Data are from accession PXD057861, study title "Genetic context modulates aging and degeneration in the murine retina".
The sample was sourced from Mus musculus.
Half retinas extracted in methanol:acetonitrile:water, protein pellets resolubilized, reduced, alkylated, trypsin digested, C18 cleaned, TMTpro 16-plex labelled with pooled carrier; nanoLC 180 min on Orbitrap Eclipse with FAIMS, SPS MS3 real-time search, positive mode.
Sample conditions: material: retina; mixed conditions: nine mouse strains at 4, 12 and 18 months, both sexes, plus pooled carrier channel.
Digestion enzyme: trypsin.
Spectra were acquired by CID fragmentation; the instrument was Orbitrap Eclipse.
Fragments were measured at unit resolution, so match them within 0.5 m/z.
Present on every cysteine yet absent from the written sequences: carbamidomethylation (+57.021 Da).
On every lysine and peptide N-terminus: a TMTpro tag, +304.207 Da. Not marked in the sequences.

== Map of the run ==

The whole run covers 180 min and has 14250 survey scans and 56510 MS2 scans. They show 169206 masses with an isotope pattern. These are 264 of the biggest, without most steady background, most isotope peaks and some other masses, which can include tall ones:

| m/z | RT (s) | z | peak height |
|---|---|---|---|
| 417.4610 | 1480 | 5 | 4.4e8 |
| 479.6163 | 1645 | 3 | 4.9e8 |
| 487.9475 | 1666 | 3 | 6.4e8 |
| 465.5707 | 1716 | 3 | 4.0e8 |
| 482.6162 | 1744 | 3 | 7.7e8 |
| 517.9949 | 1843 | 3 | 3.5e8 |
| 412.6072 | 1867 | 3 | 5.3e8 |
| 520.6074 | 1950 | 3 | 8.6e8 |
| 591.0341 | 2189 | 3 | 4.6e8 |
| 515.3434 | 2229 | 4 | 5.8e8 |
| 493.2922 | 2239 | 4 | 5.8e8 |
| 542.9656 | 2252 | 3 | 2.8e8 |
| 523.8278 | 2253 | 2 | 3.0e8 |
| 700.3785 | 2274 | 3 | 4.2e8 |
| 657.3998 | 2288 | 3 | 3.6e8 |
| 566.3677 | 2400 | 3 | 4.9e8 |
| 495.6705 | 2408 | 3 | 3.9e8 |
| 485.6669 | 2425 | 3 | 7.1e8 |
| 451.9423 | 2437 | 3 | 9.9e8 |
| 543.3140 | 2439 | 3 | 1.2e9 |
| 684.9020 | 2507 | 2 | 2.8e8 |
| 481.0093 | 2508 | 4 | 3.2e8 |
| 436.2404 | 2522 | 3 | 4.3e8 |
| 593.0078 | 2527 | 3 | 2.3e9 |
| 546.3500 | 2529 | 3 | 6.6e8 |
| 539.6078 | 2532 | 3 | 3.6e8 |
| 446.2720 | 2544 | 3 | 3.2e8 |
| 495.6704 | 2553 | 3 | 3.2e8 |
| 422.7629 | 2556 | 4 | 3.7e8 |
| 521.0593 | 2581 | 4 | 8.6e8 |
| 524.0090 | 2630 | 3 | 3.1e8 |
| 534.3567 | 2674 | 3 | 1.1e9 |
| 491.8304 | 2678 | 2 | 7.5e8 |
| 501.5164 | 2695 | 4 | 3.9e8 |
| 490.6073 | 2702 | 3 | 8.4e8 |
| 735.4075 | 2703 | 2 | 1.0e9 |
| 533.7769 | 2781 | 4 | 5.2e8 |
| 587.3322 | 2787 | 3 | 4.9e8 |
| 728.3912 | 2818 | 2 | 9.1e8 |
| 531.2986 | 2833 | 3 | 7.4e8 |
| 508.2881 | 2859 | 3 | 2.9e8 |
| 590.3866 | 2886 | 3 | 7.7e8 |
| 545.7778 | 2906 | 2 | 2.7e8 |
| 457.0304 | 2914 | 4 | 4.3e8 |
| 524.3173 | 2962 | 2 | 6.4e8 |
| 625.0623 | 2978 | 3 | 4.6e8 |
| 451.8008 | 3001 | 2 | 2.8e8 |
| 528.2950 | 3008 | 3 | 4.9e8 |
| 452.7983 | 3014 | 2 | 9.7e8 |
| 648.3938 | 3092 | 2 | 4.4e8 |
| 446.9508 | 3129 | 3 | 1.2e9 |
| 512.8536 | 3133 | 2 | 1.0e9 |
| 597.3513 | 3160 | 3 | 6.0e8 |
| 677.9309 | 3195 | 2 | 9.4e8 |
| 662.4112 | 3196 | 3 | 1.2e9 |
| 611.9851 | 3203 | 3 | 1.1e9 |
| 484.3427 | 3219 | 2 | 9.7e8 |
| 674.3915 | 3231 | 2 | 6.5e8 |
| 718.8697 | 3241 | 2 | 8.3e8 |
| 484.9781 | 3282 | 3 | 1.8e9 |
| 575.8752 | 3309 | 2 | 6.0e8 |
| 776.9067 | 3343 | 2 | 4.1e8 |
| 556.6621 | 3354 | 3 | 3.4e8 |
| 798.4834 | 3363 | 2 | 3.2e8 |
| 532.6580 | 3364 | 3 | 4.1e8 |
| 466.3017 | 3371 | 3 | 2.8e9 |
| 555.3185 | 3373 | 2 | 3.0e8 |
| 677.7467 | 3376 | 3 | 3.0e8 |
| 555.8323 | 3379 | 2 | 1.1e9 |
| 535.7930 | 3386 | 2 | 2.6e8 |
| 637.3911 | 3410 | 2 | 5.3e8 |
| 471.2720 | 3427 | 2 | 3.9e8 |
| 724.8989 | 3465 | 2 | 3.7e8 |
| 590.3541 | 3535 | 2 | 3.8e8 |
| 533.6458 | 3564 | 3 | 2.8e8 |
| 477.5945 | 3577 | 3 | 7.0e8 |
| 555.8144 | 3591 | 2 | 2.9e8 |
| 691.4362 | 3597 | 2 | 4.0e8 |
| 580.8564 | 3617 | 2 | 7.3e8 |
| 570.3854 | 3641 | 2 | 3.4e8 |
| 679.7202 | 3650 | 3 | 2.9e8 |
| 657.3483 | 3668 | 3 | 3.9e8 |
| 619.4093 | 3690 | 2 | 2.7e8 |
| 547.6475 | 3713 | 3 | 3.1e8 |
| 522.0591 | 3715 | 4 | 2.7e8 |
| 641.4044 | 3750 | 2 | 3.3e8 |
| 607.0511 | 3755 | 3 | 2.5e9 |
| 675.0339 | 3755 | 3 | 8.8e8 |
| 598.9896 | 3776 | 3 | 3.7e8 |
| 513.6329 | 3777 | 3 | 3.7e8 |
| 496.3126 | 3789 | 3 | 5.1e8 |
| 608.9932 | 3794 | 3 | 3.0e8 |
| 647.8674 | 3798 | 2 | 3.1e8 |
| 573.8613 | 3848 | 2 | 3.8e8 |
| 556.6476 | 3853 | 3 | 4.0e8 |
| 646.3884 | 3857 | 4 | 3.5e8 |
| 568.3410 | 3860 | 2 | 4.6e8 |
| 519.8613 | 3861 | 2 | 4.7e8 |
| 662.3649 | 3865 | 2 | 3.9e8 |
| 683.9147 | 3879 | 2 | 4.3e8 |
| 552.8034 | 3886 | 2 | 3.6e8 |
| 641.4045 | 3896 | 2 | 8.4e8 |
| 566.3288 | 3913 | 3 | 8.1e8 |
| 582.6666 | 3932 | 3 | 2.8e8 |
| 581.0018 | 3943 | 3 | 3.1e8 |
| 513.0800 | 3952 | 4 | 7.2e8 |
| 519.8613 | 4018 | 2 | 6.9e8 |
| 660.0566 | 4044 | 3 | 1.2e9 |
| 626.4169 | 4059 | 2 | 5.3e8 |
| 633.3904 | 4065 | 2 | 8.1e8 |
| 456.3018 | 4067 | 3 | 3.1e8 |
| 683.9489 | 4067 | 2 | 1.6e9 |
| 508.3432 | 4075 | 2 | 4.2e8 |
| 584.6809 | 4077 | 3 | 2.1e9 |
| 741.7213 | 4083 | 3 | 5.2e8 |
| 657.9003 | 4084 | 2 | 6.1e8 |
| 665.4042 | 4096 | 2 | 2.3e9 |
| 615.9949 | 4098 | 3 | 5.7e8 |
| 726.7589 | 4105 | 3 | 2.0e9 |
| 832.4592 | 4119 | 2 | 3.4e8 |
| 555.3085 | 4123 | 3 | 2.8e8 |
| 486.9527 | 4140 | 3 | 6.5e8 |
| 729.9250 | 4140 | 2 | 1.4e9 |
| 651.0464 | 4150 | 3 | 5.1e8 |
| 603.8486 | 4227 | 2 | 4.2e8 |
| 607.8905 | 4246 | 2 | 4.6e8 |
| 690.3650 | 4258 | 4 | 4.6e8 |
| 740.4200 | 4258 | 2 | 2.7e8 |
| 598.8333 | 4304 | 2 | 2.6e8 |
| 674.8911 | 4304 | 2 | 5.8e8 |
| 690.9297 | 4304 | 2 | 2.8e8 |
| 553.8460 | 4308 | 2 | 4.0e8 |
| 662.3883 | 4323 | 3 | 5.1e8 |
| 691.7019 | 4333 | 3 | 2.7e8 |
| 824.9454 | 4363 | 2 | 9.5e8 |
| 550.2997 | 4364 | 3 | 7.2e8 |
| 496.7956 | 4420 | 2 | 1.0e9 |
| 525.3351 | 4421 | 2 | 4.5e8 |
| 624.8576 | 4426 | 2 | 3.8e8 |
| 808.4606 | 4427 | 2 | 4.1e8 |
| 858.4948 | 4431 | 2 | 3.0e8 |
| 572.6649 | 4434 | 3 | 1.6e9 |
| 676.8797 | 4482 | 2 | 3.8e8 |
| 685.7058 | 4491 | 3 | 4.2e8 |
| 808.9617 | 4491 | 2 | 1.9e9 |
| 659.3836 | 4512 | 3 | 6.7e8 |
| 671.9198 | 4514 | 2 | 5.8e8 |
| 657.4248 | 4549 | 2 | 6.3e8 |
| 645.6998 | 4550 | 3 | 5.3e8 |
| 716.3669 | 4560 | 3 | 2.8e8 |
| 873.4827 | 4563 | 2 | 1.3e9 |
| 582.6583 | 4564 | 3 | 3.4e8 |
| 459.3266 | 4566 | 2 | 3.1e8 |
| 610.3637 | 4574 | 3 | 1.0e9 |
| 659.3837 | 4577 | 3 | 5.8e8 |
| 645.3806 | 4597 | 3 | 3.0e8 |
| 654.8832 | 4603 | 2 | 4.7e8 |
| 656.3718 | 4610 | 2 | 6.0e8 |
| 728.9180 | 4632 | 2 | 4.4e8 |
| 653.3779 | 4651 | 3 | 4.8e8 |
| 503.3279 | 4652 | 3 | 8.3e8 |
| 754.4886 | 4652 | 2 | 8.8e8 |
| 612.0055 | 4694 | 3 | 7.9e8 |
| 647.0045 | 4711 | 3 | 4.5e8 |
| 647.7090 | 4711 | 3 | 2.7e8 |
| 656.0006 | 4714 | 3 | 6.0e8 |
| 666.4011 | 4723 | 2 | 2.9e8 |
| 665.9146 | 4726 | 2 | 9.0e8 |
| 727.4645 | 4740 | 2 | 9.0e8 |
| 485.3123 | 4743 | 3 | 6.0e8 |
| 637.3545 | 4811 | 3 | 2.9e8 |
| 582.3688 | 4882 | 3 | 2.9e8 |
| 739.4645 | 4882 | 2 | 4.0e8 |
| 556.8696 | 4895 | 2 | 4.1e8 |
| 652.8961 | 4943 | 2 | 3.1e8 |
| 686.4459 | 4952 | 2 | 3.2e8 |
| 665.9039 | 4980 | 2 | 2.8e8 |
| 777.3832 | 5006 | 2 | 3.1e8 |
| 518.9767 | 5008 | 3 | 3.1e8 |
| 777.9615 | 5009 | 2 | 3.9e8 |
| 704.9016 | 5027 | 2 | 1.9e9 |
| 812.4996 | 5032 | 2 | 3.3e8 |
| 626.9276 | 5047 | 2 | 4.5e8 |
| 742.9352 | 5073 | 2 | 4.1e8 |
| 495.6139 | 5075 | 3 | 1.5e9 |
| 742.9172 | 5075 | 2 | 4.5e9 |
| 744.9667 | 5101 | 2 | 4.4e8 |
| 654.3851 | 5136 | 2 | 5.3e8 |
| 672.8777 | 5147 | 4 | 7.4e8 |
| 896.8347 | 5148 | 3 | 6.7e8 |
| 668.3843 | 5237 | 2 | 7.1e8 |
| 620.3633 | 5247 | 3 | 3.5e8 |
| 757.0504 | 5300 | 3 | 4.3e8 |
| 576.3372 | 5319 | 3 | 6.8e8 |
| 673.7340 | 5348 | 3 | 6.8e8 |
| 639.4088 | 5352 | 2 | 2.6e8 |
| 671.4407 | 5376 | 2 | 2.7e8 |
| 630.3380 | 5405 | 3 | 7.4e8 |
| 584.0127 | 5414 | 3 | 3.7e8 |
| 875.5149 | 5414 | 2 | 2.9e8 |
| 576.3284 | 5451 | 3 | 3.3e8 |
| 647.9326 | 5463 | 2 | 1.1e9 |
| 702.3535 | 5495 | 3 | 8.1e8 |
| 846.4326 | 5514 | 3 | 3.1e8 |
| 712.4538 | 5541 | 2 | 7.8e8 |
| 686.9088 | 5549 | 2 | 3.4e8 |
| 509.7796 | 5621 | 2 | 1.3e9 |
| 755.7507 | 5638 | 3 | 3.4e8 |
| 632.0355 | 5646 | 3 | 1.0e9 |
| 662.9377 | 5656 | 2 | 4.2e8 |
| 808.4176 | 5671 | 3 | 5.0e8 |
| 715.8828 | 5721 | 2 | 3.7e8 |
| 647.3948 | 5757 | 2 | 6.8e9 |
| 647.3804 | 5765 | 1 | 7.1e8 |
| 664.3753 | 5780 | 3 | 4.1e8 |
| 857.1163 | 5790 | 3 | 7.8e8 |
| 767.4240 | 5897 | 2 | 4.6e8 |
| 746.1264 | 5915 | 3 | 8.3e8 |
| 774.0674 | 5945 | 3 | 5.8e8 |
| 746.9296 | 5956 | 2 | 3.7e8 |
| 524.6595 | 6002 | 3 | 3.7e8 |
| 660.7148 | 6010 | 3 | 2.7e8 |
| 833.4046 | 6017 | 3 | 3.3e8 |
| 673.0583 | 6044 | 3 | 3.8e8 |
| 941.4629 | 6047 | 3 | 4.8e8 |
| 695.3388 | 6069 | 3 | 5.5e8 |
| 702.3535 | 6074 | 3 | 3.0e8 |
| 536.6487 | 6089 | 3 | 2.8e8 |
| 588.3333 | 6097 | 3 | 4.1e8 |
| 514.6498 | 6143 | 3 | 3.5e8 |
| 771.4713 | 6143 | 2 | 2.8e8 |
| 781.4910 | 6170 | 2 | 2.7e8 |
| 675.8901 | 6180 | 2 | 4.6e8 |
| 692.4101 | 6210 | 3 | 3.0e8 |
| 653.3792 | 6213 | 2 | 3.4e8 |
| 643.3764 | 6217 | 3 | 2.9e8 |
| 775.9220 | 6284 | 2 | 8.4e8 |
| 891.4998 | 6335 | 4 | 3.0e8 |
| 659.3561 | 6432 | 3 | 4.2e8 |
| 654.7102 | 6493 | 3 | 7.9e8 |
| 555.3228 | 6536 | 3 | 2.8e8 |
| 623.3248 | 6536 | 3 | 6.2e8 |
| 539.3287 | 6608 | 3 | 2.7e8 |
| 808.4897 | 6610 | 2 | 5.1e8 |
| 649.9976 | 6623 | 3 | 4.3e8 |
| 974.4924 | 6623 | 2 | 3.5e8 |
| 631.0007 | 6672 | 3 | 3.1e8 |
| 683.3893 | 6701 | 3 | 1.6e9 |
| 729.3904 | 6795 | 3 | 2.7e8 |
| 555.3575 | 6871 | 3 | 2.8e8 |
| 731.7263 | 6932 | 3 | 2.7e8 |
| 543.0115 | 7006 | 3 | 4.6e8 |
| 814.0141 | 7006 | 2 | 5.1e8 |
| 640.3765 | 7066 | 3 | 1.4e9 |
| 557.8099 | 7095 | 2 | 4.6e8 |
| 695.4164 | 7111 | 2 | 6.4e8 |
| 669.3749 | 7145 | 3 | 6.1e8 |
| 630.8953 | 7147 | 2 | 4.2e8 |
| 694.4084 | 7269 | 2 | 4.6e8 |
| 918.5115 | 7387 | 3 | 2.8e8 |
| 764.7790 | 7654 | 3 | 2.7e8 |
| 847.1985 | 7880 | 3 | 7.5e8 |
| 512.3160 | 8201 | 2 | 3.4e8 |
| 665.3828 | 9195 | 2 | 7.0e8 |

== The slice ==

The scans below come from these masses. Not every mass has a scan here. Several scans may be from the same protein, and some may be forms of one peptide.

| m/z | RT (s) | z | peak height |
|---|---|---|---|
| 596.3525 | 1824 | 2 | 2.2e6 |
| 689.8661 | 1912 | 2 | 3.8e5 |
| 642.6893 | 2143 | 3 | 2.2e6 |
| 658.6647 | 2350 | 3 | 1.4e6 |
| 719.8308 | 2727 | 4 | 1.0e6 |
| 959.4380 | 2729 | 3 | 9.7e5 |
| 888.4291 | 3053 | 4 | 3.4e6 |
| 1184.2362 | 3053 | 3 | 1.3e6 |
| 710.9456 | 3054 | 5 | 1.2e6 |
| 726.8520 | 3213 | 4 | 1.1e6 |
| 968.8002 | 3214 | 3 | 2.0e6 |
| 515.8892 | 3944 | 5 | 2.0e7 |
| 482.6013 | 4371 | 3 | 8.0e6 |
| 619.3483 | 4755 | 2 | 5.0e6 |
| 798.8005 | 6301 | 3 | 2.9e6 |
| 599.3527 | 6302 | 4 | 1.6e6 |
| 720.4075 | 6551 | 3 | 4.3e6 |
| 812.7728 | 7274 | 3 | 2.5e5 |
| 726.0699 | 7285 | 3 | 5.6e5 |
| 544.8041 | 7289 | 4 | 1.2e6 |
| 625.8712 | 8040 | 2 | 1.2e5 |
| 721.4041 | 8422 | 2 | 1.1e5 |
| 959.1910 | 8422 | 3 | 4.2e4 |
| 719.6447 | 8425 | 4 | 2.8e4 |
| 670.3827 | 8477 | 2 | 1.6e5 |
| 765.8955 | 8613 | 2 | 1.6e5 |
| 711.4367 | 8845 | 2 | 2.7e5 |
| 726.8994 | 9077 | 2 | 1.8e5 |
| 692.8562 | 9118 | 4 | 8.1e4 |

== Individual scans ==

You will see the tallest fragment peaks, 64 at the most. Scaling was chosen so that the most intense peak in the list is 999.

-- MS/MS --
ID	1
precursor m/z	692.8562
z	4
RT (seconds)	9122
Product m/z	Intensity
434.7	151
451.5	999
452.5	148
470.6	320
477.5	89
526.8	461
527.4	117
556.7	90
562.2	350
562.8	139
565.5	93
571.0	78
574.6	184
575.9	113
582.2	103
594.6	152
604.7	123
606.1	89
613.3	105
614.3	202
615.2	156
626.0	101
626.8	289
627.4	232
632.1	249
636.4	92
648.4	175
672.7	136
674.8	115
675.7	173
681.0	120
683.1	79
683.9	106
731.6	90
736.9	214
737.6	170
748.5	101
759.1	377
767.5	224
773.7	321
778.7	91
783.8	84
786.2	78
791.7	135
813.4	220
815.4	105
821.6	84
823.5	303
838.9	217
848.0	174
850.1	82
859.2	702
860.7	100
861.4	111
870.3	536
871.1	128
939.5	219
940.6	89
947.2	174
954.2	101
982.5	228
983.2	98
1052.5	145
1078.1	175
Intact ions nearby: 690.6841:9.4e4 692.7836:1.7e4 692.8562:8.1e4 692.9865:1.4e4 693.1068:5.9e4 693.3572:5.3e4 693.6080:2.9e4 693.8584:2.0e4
Marked peaks: y1 at 451.5; y2 at 614.3; y10++ at 759.1; y11++ at 823.5; y12++ at 859.2; b6 at 939.5; b7 at 1052.5; b9++ at 626.8; b12++ at 791.7; b13++ at 848.0; b17++ at 1078.1; y1 isotope at 452.5; b6 isotope at 940.6
Shortlist:
1. TAFDEAIAELDTLN(deam)EESYK, 0.80
From: 14-3-3 protein beta/alpha (Ywhab, Q9CQV8), if the peptide is right

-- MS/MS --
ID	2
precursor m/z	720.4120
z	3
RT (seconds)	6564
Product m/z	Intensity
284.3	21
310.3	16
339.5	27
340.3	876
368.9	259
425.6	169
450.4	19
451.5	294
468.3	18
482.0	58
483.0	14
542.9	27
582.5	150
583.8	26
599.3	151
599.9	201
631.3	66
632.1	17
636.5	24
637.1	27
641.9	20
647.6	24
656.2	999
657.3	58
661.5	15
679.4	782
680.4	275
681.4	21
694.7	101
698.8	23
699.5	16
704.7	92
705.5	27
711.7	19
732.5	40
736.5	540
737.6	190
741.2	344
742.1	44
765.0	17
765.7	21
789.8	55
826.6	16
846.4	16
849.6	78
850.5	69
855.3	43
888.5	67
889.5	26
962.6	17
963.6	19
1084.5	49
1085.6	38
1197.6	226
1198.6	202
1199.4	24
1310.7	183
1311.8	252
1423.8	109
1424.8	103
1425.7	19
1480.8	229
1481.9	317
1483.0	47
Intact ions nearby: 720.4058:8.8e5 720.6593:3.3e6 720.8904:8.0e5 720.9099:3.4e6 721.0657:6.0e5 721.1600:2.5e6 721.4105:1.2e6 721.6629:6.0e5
Marked peaks: -
Shortlist: not identified

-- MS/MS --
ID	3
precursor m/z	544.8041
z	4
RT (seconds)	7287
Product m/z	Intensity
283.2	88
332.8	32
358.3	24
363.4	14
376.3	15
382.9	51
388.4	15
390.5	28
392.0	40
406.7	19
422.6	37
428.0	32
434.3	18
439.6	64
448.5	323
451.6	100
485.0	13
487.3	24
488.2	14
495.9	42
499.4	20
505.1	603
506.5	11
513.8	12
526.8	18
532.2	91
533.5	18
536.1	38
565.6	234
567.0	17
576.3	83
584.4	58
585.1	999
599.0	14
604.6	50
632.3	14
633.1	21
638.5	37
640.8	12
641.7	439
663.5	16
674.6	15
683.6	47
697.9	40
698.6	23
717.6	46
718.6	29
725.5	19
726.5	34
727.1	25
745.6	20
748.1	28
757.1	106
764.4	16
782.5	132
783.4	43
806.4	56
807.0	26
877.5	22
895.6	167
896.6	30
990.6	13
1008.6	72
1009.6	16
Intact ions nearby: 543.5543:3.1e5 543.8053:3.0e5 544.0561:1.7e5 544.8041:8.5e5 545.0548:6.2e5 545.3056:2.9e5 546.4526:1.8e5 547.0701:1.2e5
Marked peaks: y1 at 451.6; y2 at 565.6; y2++ at 283.2; y3++ at 332.8; y7++ at 585.1; y8++ at 641.7; y9++ at 697.9; y10++ at 726.5; b3 at 638.5; b5 at 782.5; b6 at 895.6; b6++ at 448.5; b7 at 1008.6; b7++ at 505.1; b10++ at 683.6; b11++ at 757.1; b6-H2O at 877.5; b5 isotope at 783.4; b6 isotope at 896.6; b7 isotope at 1009.6
Shortlist:
1. AFDSGIIPMEFVNK, 0.99
From: ATP-citrate synthase (Acly, Q91V92)

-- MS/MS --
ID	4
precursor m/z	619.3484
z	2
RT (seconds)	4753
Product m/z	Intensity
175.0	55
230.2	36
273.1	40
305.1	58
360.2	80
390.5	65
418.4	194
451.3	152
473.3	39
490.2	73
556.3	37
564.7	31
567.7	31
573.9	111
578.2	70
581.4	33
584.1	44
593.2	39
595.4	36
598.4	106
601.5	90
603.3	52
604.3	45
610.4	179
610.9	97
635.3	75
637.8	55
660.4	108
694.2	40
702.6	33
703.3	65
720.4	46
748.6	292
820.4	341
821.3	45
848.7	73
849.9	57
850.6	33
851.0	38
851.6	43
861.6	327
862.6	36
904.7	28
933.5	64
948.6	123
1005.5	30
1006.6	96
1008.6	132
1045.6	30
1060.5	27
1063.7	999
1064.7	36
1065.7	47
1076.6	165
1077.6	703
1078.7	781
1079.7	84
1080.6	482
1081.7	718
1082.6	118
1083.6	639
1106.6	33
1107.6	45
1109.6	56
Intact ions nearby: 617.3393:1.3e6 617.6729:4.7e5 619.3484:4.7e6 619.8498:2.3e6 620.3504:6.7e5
Marked peaks: y1 at 175.0; y4 at 490.2; y6 at 660.4; y7 at 820.4; b1 at 418.4; b3 at 635.3; b4 at 748.6; b5 at 861.6; b6 at 948.6; b7 at 1063.7; y2-NH3 at 273.1; y3-NH3 at 360.2; y4-NH3 at 473.3; b7-H2O at 1045.6; a1 at 390.5; prec-H2O++ at 610.4; y7 isotope at 821.3; b5 isotope at 862.6; b7 isotope at 1064.7
Shortlist:
1. LCGLLSDR, 0.99
From: Macrophage migration inhibitory factor (Mif, P34884)

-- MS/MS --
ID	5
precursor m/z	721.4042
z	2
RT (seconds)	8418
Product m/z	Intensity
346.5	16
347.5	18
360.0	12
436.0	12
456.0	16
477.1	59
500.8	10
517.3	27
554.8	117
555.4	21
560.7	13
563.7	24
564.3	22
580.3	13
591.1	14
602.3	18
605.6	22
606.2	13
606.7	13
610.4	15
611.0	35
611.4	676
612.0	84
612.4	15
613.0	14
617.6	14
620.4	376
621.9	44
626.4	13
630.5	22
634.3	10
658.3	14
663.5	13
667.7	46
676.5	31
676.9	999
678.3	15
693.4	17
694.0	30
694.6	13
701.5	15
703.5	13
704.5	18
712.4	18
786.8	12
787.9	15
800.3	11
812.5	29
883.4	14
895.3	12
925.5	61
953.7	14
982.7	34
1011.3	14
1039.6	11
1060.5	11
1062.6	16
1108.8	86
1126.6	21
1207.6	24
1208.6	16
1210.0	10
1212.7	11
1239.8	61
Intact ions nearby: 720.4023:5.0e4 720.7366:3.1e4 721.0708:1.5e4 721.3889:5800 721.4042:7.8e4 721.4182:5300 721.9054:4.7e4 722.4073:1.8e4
Marked peaks: y6 at 517.3; y7 at 630.5; b4 at 812.5; b5 at 925.5; b6 at 982.7; b8 at 1126.6; b9 at 1239.8; b8-H2O at 1108.8
Shortlist:
1. FSSWIGGSILA, 0.90
From: Actin-like protein 6A (Actl6a, Q9Z2N8)

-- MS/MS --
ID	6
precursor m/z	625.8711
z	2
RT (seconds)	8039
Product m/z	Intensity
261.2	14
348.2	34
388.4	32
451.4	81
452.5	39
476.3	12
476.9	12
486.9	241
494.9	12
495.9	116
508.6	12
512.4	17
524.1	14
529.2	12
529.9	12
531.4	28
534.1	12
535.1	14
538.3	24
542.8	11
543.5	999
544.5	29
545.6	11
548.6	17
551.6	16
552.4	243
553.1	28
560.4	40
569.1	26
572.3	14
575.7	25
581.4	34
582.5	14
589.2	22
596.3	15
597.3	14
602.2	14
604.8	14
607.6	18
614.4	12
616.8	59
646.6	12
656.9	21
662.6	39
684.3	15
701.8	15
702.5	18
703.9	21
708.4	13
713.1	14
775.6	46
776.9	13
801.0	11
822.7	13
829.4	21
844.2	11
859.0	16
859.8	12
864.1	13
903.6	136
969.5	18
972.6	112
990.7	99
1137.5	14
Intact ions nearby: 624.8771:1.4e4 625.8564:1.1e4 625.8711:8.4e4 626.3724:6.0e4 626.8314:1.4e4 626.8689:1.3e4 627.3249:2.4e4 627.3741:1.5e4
Marked peaks: y3 at 348.2; b2 at 531.4; b3 at 662.6; b4 at 775.6; b5 at 903.6; b6 at 990.7; b6-H2O at 972.6
Shortlist:
1. LLMLQSLE, 0.99
From: AP-2 complex subunit sigma (Ap2s1, P62743)

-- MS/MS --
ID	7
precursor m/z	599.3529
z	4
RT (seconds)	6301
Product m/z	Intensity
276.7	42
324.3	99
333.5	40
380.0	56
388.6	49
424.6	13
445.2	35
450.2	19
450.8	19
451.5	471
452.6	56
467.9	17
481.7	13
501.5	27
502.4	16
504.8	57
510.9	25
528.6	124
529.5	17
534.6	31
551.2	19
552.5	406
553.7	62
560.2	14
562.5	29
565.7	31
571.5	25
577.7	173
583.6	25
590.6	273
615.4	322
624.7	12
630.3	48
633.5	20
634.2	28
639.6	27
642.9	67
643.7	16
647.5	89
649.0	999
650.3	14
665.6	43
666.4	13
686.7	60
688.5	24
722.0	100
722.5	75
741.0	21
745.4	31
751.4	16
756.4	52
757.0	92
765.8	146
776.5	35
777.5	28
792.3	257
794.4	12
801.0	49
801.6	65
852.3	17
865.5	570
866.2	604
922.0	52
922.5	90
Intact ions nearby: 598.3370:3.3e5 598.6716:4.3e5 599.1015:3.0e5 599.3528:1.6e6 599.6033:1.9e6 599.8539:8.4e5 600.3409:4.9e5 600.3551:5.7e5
Marked peaks: y1 at 451.5; y2 at 552.5; y3 at 665.6; y9++ at 633.5; b9++ at 686.7; b10++ at 722.0; b11++ at 765.8; b12++ at 801.0; b14++ at 922.5; y3-H2O at 647.5; b12-H2O++ at 792.3; y5 or b13++ at 865.5; y1 isotope at 452.6; y2 isotope at 553.7; y3 isotope at 666.4
Shortlist:
1. IAVYHLQELASAELTK, 0.99
From: Zinc finger protein 512 (Znf512, Q69Z99)

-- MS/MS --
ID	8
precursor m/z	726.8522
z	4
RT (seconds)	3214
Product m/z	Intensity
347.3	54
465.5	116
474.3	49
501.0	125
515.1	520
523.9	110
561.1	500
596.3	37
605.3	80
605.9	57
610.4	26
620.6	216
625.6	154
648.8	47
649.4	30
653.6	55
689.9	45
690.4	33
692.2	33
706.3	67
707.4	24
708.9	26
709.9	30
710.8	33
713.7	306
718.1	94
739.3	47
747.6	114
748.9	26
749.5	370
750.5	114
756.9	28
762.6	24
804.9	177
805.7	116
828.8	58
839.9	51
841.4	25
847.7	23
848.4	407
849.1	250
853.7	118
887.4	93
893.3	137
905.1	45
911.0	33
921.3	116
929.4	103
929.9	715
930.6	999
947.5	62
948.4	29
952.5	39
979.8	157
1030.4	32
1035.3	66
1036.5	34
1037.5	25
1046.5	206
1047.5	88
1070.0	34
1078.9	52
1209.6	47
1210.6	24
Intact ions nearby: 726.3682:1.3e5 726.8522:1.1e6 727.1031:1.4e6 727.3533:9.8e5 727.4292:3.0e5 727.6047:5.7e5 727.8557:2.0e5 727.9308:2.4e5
Marked peaks: y3 at 347.3; y7++ at 561.1; y8++ at 625.6; y10++ at 747.6; y11++ at 804.9; y12++ at 848.4; y13++ at 929.9; y14++ at 979.8; y16++ at 1078.9; b4 at 749.5; b6 at 947.5; b7 at 1046.5; b7++ at 523.9; b8 at 1209.6; b8++ at 605.3; b13++ at 893.3; y13-H2O++ at 921.3; y13+++ or b3 at 620.6; b4 isotope at 750.5; b6 isotope at 948.4; b7 isotope at 1047.5; b8 isotope at 1210.6
Shortlist:
1. EGEEPTVYSDDEEPKDETAR, 0.99
From: Membrane-associated progesterone receptor component 1 (Pgrmc1, O55022)

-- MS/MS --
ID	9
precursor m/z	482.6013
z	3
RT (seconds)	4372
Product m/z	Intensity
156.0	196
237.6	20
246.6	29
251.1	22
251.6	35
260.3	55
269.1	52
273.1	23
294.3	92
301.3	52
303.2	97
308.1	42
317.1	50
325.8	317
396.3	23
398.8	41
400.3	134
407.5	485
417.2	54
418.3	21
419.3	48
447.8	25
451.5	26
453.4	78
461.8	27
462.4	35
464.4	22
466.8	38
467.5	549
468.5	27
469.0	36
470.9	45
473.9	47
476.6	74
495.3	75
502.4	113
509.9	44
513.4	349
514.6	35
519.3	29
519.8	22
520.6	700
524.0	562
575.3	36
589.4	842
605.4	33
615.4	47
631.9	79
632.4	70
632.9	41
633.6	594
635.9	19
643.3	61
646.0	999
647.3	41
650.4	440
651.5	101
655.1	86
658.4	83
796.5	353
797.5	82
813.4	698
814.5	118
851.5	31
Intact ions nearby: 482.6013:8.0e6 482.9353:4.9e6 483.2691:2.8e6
Marked peaks: y1 at 156.0; y3 at 400.3; y4 at 513.4; y5 at 650.4; y5++ at 325.8; y6 at 813.4; y6++ at 407.5; b1 at 419.3; b3 at 633.6; b4 at 796.5; b5++ at 467.5; b6++ at 524.0; b7++ at 589.4; b8++ at 646.0; b2-H2O at 502.4; a3 at 605.4; y5 isotope at 651.5; b4 isotope at 797.5; y6 isotope at 814.5
Shortlist:
1. NTIYHLMLH, 0.99
From: Sodium/potassium/calcium exchanger 1 (Slc24a1, Q91WD8)

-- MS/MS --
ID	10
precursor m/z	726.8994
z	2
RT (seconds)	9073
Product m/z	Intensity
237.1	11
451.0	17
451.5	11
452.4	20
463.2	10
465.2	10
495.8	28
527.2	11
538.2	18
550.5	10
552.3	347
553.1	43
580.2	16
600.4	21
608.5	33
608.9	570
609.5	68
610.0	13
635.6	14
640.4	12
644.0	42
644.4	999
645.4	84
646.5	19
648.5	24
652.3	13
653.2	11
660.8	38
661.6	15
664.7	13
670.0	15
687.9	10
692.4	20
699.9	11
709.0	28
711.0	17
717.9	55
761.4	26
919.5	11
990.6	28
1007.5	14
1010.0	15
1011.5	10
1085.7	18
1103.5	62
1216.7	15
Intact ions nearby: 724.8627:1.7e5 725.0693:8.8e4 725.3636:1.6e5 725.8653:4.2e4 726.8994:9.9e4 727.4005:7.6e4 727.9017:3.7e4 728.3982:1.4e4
Marked peaks: y6 at 692.4; b3 at 648.5; b4 at 761.4; b6 at 990.6; b7 at 1103.5; prec-H2O++ at 717.9
Shortlist:
1. DEVLDNLLAF, 0.85
From: V-type proton ATPase subunit G 1 (Atp6v1g1, Q9CR51)

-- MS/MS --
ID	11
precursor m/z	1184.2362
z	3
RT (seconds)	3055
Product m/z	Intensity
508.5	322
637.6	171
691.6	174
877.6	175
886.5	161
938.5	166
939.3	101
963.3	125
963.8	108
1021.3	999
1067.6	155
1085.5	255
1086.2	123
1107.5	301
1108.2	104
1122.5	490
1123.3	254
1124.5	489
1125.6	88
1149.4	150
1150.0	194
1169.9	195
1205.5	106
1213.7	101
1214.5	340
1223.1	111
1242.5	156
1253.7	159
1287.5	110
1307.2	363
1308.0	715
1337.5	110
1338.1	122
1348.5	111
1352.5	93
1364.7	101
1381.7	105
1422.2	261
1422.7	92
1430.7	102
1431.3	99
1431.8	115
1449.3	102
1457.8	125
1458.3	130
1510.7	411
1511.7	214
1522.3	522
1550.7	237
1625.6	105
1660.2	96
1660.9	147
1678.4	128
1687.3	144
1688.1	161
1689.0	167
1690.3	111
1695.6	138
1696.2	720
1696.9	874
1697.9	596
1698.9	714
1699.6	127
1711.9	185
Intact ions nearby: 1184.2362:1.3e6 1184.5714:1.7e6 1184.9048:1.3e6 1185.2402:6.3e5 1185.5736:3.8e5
Marked peaks: y2 at 508.5; y3 at 637.6; y6 at 938.5; y7 at 1067.6; y8 at 1124.5; y9 at 1253.7; y10 at 1381.7; y11 at 1510.7; y15++ at 1122.5; y17++ at 1223.1; y18++ at 1287.5; y19++ at 1338.1; b5 at 877.6; b7 at 1107.5; b10 at 1364.7; b12++ at 963.8; b13++ at 1021.3; b15++ at 1150.0; b16++ at 1214.5; b18++ at 1307.2; b21++ at 1457.8; b22++ at 1522.3; b3 or y10++ at 691.6; y6 isotope at 939.3; y8 isotope at 1125.6; y11 isotope at 1511.7
Shortlist:
1. EQEGETEAEGKEDEQEGETEAEGK, 0.99
From: Sodium/potassium/calcium exchanger 1 (Slc24a1, Q91WD8)

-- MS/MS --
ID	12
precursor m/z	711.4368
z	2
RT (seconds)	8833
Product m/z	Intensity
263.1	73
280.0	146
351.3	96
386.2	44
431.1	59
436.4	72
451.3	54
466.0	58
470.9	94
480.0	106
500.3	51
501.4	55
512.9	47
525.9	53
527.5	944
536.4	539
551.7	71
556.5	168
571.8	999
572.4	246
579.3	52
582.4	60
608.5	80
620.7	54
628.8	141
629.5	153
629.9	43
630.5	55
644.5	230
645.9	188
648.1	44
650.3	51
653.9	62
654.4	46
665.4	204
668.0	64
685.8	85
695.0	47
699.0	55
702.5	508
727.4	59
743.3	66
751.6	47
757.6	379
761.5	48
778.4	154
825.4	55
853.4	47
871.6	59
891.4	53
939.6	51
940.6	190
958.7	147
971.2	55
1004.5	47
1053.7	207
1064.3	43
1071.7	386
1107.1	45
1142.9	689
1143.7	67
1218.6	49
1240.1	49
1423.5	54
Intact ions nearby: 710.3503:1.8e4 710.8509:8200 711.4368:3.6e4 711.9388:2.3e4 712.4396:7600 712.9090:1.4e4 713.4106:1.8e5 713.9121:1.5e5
Marked peaks: y2 at 280.0; y3 at 351.3; y6 at 608.5; y7 at 665.4; y8 at 778.4; y10 at 1004.5; b3 at 644.5; b4 at 757.6; b6 at 871.6; b7 at 958.7; b8 at 1071.7; b9 at 1142.9; y8-NH3 at 761.5; b7-H2O at 940.6; b8-H2O at 1053.7; prec-H2O++ at 702.5; b9 isotope at 1143.7
Shortlist:
1. ILIIGGSIANF, 0.99
From: ATP-citrate synthase (Acly, Q91V92)

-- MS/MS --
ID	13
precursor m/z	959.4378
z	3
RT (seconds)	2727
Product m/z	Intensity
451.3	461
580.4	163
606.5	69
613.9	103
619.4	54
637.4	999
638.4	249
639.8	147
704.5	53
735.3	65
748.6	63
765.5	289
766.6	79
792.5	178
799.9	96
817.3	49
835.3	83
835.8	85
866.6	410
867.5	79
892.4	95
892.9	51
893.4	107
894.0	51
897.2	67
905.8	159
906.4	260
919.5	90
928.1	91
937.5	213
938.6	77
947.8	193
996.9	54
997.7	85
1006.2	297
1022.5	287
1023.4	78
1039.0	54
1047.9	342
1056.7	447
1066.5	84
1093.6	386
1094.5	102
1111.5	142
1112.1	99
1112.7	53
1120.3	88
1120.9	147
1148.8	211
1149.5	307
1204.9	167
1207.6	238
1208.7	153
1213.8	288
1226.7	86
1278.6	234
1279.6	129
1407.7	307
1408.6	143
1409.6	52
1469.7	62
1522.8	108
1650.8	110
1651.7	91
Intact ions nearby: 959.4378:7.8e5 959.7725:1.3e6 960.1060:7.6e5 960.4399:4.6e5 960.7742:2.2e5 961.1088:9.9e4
Marked peaks: y1 at 451.3; y2 at 580.4; y3 at 637.4; y4 at 765.5; y5 at 866.6; y6 at 937.5; y7 at 1066.5; y8 at 1226.7; y8++ at 613.9; y10 at 1469.7; y10++ at 735.3; y11++ at 799.9; y12++ at 835.8; y13++ at 892.4; y14++ at 928.1; b3 at 606.5; b5 at 792.5; b6 at 893.4; b7 at 1022.5; b8 at 1093.6; b9 at 1207.6; b10 at 1278.6; b10++ at 639.8; b11 at 1407.7; b11++ at 704.5; b12 at 1522.8; b13 at 1650.8; b14++ at 906.4; b16++ at 1006.2; b17++ at 1056.7; b18++ at 1120.9; b20++ at 1213.8; y3-H2O at 619.4; y4-NH3 at 748.6; b16-H2O++ at 996.9; b18-H2O++ at 1111.5; y3 isotope at 638.4; y4 isotope at 766.6; y5 isotope at 867.5; y6 isotope at 938.6; b7 isotope at 1023.4; b8 isotope at 1094.5; b9 isotope at 1208.7; b10 isotope at 1279.6; b11 isotope at 1408.6; b13 isotope at 1651.7
Shortlist:
1. DGEGETEANAEDQCEATQGEK, 0.99
From: Sodium/potassium/calcium exchanger 1 (Slc24a1, Q91WD8)

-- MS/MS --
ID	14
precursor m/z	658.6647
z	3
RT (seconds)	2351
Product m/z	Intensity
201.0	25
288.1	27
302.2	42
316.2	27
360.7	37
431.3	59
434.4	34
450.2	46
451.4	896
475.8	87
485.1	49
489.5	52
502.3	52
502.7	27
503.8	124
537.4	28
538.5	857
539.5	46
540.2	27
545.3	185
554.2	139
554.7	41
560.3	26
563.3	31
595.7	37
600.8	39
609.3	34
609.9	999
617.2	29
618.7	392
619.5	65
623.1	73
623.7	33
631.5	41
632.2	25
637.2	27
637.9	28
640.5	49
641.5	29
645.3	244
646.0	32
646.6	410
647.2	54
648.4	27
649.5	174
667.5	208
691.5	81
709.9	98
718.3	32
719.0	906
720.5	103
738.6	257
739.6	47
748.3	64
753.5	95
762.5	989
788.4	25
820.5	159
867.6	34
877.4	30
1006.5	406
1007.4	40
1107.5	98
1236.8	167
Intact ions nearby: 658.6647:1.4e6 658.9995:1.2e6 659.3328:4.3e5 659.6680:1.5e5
Marked peaks: y1 at 451.4; y2 at 538.5; y3 at 667.5; y4 at 738.6; y5 at 867.6; y6++ at 485.1; b2 at 563.3; b3 at 691.5; b4 at 820.5; b5 at 877.4; b6 at 1006.5; b6++ at 503.8; b7 at 1107.5; b7++ at 554.2; b8 at 1236.8; b8++ at 618.7; b10++ at 719.0; b11++ at 762.5; y3-H2O at 649.5; y4-H2O at 720.5; y6-H2O++ at 475.8; b8-H2O++ at 609.9; b9-H2O++ at 645.3; b10-H2O++ at 709.9; b11-H2O++ at 753.5; b2-H2O or b7-H2O++ at 545.3; y2 isotope at 539.5; y4 isotope at 739.6; b6 isotope at 1007.4
Shortlist:
1. EEQEGETEAESK, 0.99
From: Sodium/potassium/calcium exchanger 1 (Slc24a1, Q91WD8)

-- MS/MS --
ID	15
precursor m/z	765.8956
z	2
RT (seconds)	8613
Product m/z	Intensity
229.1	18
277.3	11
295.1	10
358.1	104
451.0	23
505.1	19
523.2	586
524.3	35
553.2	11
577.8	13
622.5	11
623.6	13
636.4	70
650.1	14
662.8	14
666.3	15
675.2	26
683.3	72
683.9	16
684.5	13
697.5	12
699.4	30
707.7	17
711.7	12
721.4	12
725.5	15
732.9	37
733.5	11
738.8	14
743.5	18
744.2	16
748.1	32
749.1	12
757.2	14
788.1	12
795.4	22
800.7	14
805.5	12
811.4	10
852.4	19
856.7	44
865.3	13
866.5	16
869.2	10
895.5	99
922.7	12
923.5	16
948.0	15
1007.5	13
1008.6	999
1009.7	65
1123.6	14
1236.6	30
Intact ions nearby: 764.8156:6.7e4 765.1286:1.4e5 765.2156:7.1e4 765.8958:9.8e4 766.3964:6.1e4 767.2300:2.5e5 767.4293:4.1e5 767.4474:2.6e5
Marked peaks: y4 at 523.2; y5 at 636.4; b6 at 895.5; b9 at 1236.6; y9 or b7 at 1008.6; y4 isotope at 524.3
Shortlist:
1. AFDSGIIPMEF, 0.98
From: ATP-citrate synthase (Acly, Q91V92)

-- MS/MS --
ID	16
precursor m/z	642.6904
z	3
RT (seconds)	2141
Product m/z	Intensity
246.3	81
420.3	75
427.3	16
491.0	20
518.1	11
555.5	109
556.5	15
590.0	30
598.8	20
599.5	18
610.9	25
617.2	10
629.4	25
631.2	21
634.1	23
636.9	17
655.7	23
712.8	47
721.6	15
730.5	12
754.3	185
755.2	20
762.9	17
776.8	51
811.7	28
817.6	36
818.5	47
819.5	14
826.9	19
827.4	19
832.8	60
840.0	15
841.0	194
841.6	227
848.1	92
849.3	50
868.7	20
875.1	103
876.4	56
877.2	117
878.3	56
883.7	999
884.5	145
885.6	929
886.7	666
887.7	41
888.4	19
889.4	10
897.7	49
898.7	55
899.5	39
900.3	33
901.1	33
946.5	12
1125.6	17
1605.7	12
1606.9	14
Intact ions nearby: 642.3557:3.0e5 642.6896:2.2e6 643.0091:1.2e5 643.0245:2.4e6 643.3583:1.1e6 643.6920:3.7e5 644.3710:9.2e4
Marked peaks: y2 at 246.3; y6 at 730.5; y7 at 817.6; y8 at 946.5; y10++ at 754.3; b1 at 420.3; b4++ at 555.5; b5++ at 598.8; b6++ at 655.7; b7++ at 712.8; b8++ at 776.8; b9++ at 841.0; b5-H2O++ at 590.0
Shortlist:
1. DKQESLNQEAR, 0.99
From: Sodium/potassium/calcium exchanger 1 (Slc24a1, Q91WD8)

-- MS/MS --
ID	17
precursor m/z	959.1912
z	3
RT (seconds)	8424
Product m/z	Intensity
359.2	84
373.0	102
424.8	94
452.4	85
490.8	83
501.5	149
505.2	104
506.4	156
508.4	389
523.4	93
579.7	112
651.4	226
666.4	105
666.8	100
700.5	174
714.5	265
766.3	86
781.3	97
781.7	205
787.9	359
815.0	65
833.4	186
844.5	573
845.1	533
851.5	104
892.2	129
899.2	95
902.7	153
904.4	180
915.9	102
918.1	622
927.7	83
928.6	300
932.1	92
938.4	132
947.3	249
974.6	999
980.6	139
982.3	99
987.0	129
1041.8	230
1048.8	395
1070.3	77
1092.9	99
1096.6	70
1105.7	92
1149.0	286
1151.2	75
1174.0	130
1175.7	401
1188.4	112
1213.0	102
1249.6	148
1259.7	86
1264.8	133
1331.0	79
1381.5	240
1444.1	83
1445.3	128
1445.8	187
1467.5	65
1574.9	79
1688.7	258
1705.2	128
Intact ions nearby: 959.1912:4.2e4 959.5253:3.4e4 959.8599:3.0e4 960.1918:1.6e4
Marked peaks: y2 at 508.4; y3 at 579.7; y4 at 666.4; y5 at 781.7; y6 at 928.6; y7 at 1041.8; y9++ at 651.4; b9 at 1259.7; b11 at 1445.8; b12 at 1574.9; b12++ at 787.9; b13++ at 844.5; b14++ at 918.1; b17++ at 1105.7; b11-H2O++ at 714.5; b17-H2O++ at 1096.6; b19-H2O++ at 1175.7
Shortlist:
1. TVPVLDTNDSVELFIFDSAGK, 0.90
From: Intraflagellar transport protein 27 homolog (Ift27, Q9D0P8)

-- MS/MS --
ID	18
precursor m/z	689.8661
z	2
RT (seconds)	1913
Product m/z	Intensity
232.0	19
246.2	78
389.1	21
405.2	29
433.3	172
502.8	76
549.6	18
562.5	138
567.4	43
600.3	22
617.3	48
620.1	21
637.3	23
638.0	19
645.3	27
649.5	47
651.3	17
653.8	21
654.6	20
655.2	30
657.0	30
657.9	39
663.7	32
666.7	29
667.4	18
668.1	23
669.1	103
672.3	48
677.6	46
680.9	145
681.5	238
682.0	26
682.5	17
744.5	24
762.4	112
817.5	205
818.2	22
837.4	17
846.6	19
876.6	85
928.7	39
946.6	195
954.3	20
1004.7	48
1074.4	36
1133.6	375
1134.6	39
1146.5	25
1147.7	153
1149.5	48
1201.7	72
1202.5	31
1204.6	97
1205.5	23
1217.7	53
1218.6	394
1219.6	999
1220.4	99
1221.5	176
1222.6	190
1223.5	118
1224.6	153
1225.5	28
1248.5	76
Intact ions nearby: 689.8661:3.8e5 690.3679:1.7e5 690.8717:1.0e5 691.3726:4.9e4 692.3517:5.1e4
Compared with scan 16, the neutral mass is about 547.33 Da lighter. Shared peaks include that scan's y2, y7 and y8.
Marked peaks: y2 at 246.2; y5 at 617.3; y7 at 817.5; y8 at 946.6; b1 at 433.3; b2 at 562.5; b3 at 649.5; b4 at 762.4; b5 at 876.6; b6 at 1004.7; b7 at 1133.6; b8 at 1204.6; y5-NH3 at 600.3; b4-H2O at 744.5; a1 at 405.2; prec-H2O++ at 680.9; b7 isotope at 1134.6; b8 isotope at 1205.5
Shortlist:
1. QESLNQEAR, 0.99
From: Sodium/potassium/calcium exchanger 1 (Slc24a1, Q91WD8)

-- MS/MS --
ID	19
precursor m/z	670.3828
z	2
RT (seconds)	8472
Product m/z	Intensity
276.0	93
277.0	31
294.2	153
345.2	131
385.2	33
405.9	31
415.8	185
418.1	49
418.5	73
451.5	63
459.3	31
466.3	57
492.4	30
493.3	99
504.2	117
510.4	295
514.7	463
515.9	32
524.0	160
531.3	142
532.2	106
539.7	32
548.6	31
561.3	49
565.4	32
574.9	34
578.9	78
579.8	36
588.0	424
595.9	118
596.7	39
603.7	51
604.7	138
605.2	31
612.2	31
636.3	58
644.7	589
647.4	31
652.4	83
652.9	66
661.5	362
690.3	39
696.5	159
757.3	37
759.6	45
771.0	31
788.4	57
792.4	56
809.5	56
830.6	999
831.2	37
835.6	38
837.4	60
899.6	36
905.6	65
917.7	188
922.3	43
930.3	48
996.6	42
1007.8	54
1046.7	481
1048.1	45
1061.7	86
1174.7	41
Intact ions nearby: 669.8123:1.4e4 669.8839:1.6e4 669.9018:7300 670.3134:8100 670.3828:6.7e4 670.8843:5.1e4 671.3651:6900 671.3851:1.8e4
Marked peaks: y2 at 294.2; y4 at 510.4; y5 at 696.5; y6 at 809.5; b1 at 418.5; b2 at 531.3; b3 at 644.7; b4 at 830.6; b5 at 917.7; b6 at 1046.7; b7 at 1174.7; y4-H2O at 492.4; y4-NH3 at 493.3; y6-NH3 at 792.4; y7-NH3 at 905.6; b5-H2O at 899.6; prec-H2O++ at 661.5
Shortlist:
1. IILWSEQF, 0.99
From: Calcium-binding protein 39 (Cab39, Q06138)

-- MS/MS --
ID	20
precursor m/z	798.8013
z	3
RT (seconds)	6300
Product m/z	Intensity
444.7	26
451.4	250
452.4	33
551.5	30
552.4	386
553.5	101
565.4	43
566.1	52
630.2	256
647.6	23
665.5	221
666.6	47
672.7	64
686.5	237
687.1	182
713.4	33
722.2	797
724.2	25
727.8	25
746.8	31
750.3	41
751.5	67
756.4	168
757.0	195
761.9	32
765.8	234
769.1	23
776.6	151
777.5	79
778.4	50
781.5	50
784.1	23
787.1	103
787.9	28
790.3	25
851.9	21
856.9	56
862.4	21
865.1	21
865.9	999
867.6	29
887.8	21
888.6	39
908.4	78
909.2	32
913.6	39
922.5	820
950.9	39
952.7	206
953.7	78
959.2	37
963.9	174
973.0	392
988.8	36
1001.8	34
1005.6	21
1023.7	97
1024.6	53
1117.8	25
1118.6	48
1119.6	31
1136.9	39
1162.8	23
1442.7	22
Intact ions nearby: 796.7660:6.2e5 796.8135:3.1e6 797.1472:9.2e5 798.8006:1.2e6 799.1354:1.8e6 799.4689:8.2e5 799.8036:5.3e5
Same neutral mass as scan 7, at another charge and at about the same time. Shared peaks include that scan's b9++, b10++, b11++, b14++, y1, y2 and y3.
Marked peaks: y1 at 451.4; y2 at 552.4; y3 at 665.5; y6 at 952.7; y7 at 1023.7; y8 at 1136.9; b4 at 751.5; b5 at 888.6; b6 at 1001.8; b7++ at 565.4; b8++ at 630.2; b9++ at 686.5; b10++ at 722.2; b11++ at 765.8; b13++ at 865.9; b14++ at 922.5; b15++ at 973.0; y3-H2O at 647.6; y4-H2O at 776.6; y7-H2O at 1005.6; b11-H2O++ at 756.4; b15-H2O++ or b15-NH3++ at 963.9; y1 isotope at 452.4; y2 isotope at 553.5; y3 isotope at 666.6; y7 isotope at 1024.6
Shortlist:
1. IAVYHLQELASAELTK, 0.99
From: Zinc finger protein 512 (Znf512, Q69Z99)

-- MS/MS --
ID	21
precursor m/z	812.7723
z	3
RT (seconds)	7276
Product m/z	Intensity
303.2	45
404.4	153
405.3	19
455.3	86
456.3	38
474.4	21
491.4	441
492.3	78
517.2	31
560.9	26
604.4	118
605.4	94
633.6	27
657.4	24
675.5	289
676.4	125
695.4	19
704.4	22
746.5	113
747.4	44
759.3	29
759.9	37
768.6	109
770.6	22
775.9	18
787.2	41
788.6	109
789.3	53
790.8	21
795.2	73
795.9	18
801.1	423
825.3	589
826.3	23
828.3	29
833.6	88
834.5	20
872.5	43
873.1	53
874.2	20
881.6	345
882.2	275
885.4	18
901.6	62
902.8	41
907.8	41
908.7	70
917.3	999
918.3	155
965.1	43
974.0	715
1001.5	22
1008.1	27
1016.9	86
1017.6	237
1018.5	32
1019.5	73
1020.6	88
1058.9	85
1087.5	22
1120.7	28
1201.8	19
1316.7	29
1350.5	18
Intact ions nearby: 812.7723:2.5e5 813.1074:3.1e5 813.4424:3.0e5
Marked peaks: y2 at 303.2; y3 at 404.4; y4 at 491.4; y5 at 604.4; y6 at 675.5; y7 at 788.6; y8 at 901.6; y11 at 1201.8; y12 at 1316.7; b5 at 746.5; b6 at 833.6; b8 at 1120.7; b11++ at 704.4; b12++ at 768.6; b13++ at 825.3; b14++ at 881.6; b15++ at 917.3; b16++ at 974.0; b17++ at 1016.9; y4-NH3 at 474.4; y6-H2O at 657.4; y7-H2O at 770.6; b7-H2O at 1001.5; b17-H2O++ at 1008.1; y3 isotope at 405.3; y4 isotope at 492.3; y6 isotope at 676.4; b5 isotope at 747.4; b6 isotope at 834.5
Shortlist:
1. GLGTLSWTDDGQLLALSTQR, 0.99
From: WD repeat-containing protein 19 (Wdr19, Q3UGF1)

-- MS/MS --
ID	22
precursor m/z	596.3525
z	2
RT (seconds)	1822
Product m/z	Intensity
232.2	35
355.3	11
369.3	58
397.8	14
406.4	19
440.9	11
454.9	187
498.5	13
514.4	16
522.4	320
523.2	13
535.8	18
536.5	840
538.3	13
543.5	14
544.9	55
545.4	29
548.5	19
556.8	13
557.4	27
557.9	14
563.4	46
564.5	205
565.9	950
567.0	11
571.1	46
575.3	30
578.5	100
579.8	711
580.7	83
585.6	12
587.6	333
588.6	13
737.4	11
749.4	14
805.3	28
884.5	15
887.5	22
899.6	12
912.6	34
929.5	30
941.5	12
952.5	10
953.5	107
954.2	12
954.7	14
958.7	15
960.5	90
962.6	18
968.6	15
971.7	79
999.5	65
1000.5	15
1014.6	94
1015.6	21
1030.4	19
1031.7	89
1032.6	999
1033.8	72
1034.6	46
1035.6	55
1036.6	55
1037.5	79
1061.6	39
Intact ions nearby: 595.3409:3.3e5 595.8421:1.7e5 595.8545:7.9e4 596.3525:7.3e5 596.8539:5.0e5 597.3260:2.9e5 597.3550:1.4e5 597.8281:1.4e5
Marked peaks: -
Shortlist: unidentified

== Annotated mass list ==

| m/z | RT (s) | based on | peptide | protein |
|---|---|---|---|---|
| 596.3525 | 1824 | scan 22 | no label | - |
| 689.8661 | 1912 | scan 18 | QESLNQEAR | Slc24a1 |
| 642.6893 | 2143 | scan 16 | DKQESLNQEAR | Slc24a1 |
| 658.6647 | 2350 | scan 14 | EEQEGETEAESK | Slc24a1 |
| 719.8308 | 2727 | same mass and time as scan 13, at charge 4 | DGEGETEANAEDQCEATQGEK | Slc24a1 |
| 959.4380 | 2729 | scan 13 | DGEGETEANAEDQCEATQGEK | Slc24a1 |
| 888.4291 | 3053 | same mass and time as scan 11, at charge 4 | EQEGETEAEGKEDEQEGETEAEGK | Slc24a1 |
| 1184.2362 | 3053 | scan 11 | EQEGETEAEGKEDEQEGETEAEGK | Slc24a1 |
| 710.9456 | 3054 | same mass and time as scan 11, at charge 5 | EQEGETEAEGKEDEQEGETEAEGK | Slc24a1 |
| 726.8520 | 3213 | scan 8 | EGEEPTVYSDDEEPKDETAR | Pgrmc1 |
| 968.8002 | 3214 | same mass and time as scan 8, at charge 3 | EGEEPTVYSDDEEPKDETAR | Pgrmc1 |
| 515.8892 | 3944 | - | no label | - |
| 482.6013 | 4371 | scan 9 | NTIYHLMLH | Slc24a1 |
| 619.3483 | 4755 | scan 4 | LCGLLSDR | Mif |
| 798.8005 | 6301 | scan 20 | IAVYHLQELASAELTK | Znf512 |
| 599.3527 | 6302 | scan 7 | IAVYHLQELASAELTK | Znf512 |
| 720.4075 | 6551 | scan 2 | no label | - |
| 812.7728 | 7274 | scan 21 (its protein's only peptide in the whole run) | GLGTLSWTDDGQLLALSTQR | Wdr19 (rests on one peptide) |
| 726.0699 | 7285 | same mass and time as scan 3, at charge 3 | AFDSGIIPMEFVNK | Acly |
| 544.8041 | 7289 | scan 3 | AFDSGIIPMEFVNK | Acly |
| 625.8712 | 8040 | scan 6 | LLMLQSLE | Ap2s1 |
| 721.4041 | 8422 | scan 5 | FSSWIGGSILA | Actl6a |
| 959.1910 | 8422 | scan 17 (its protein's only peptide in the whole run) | TVPVLDTNDSVELFIFDSAGK | Ift27 (rests on one peptide) |
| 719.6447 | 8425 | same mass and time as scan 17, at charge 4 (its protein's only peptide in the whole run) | TVPVLDTNDSVELFIFDSAGK | Ift27 (rests on one peptide) |
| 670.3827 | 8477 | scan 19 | IILWSEQF | Cab39 |
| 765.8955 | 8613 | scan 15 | AFDSGIIPMEF | Acly |
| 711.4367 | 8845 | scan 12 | ILIIGGSIANF | Acly |
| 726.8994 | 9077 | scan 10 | DEVLDNLLAF | Atp6v1g1 |
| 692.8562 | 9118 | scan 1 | TAFDEAIAELDTLN(deam)EESYK (uncertain) | Ywhab, if the peptide is right |

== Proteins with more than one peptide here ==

- Scans 3, 12 and 15: 3 peptides of ATP-citrate synthase (Acly, Q91V92). These scans cover residues 337-347 and 939-952 of its 1091 residues.
- Scans 9, 11, 13, 14, 16 and 18: 6 peptides of Sodium/potassium/calcium exchanger 1 (Slc24a1, Q91WD8). These scans cover residues 636-644, 657-667, 763-786, 825-836 and 867-887 of its 1130 residues.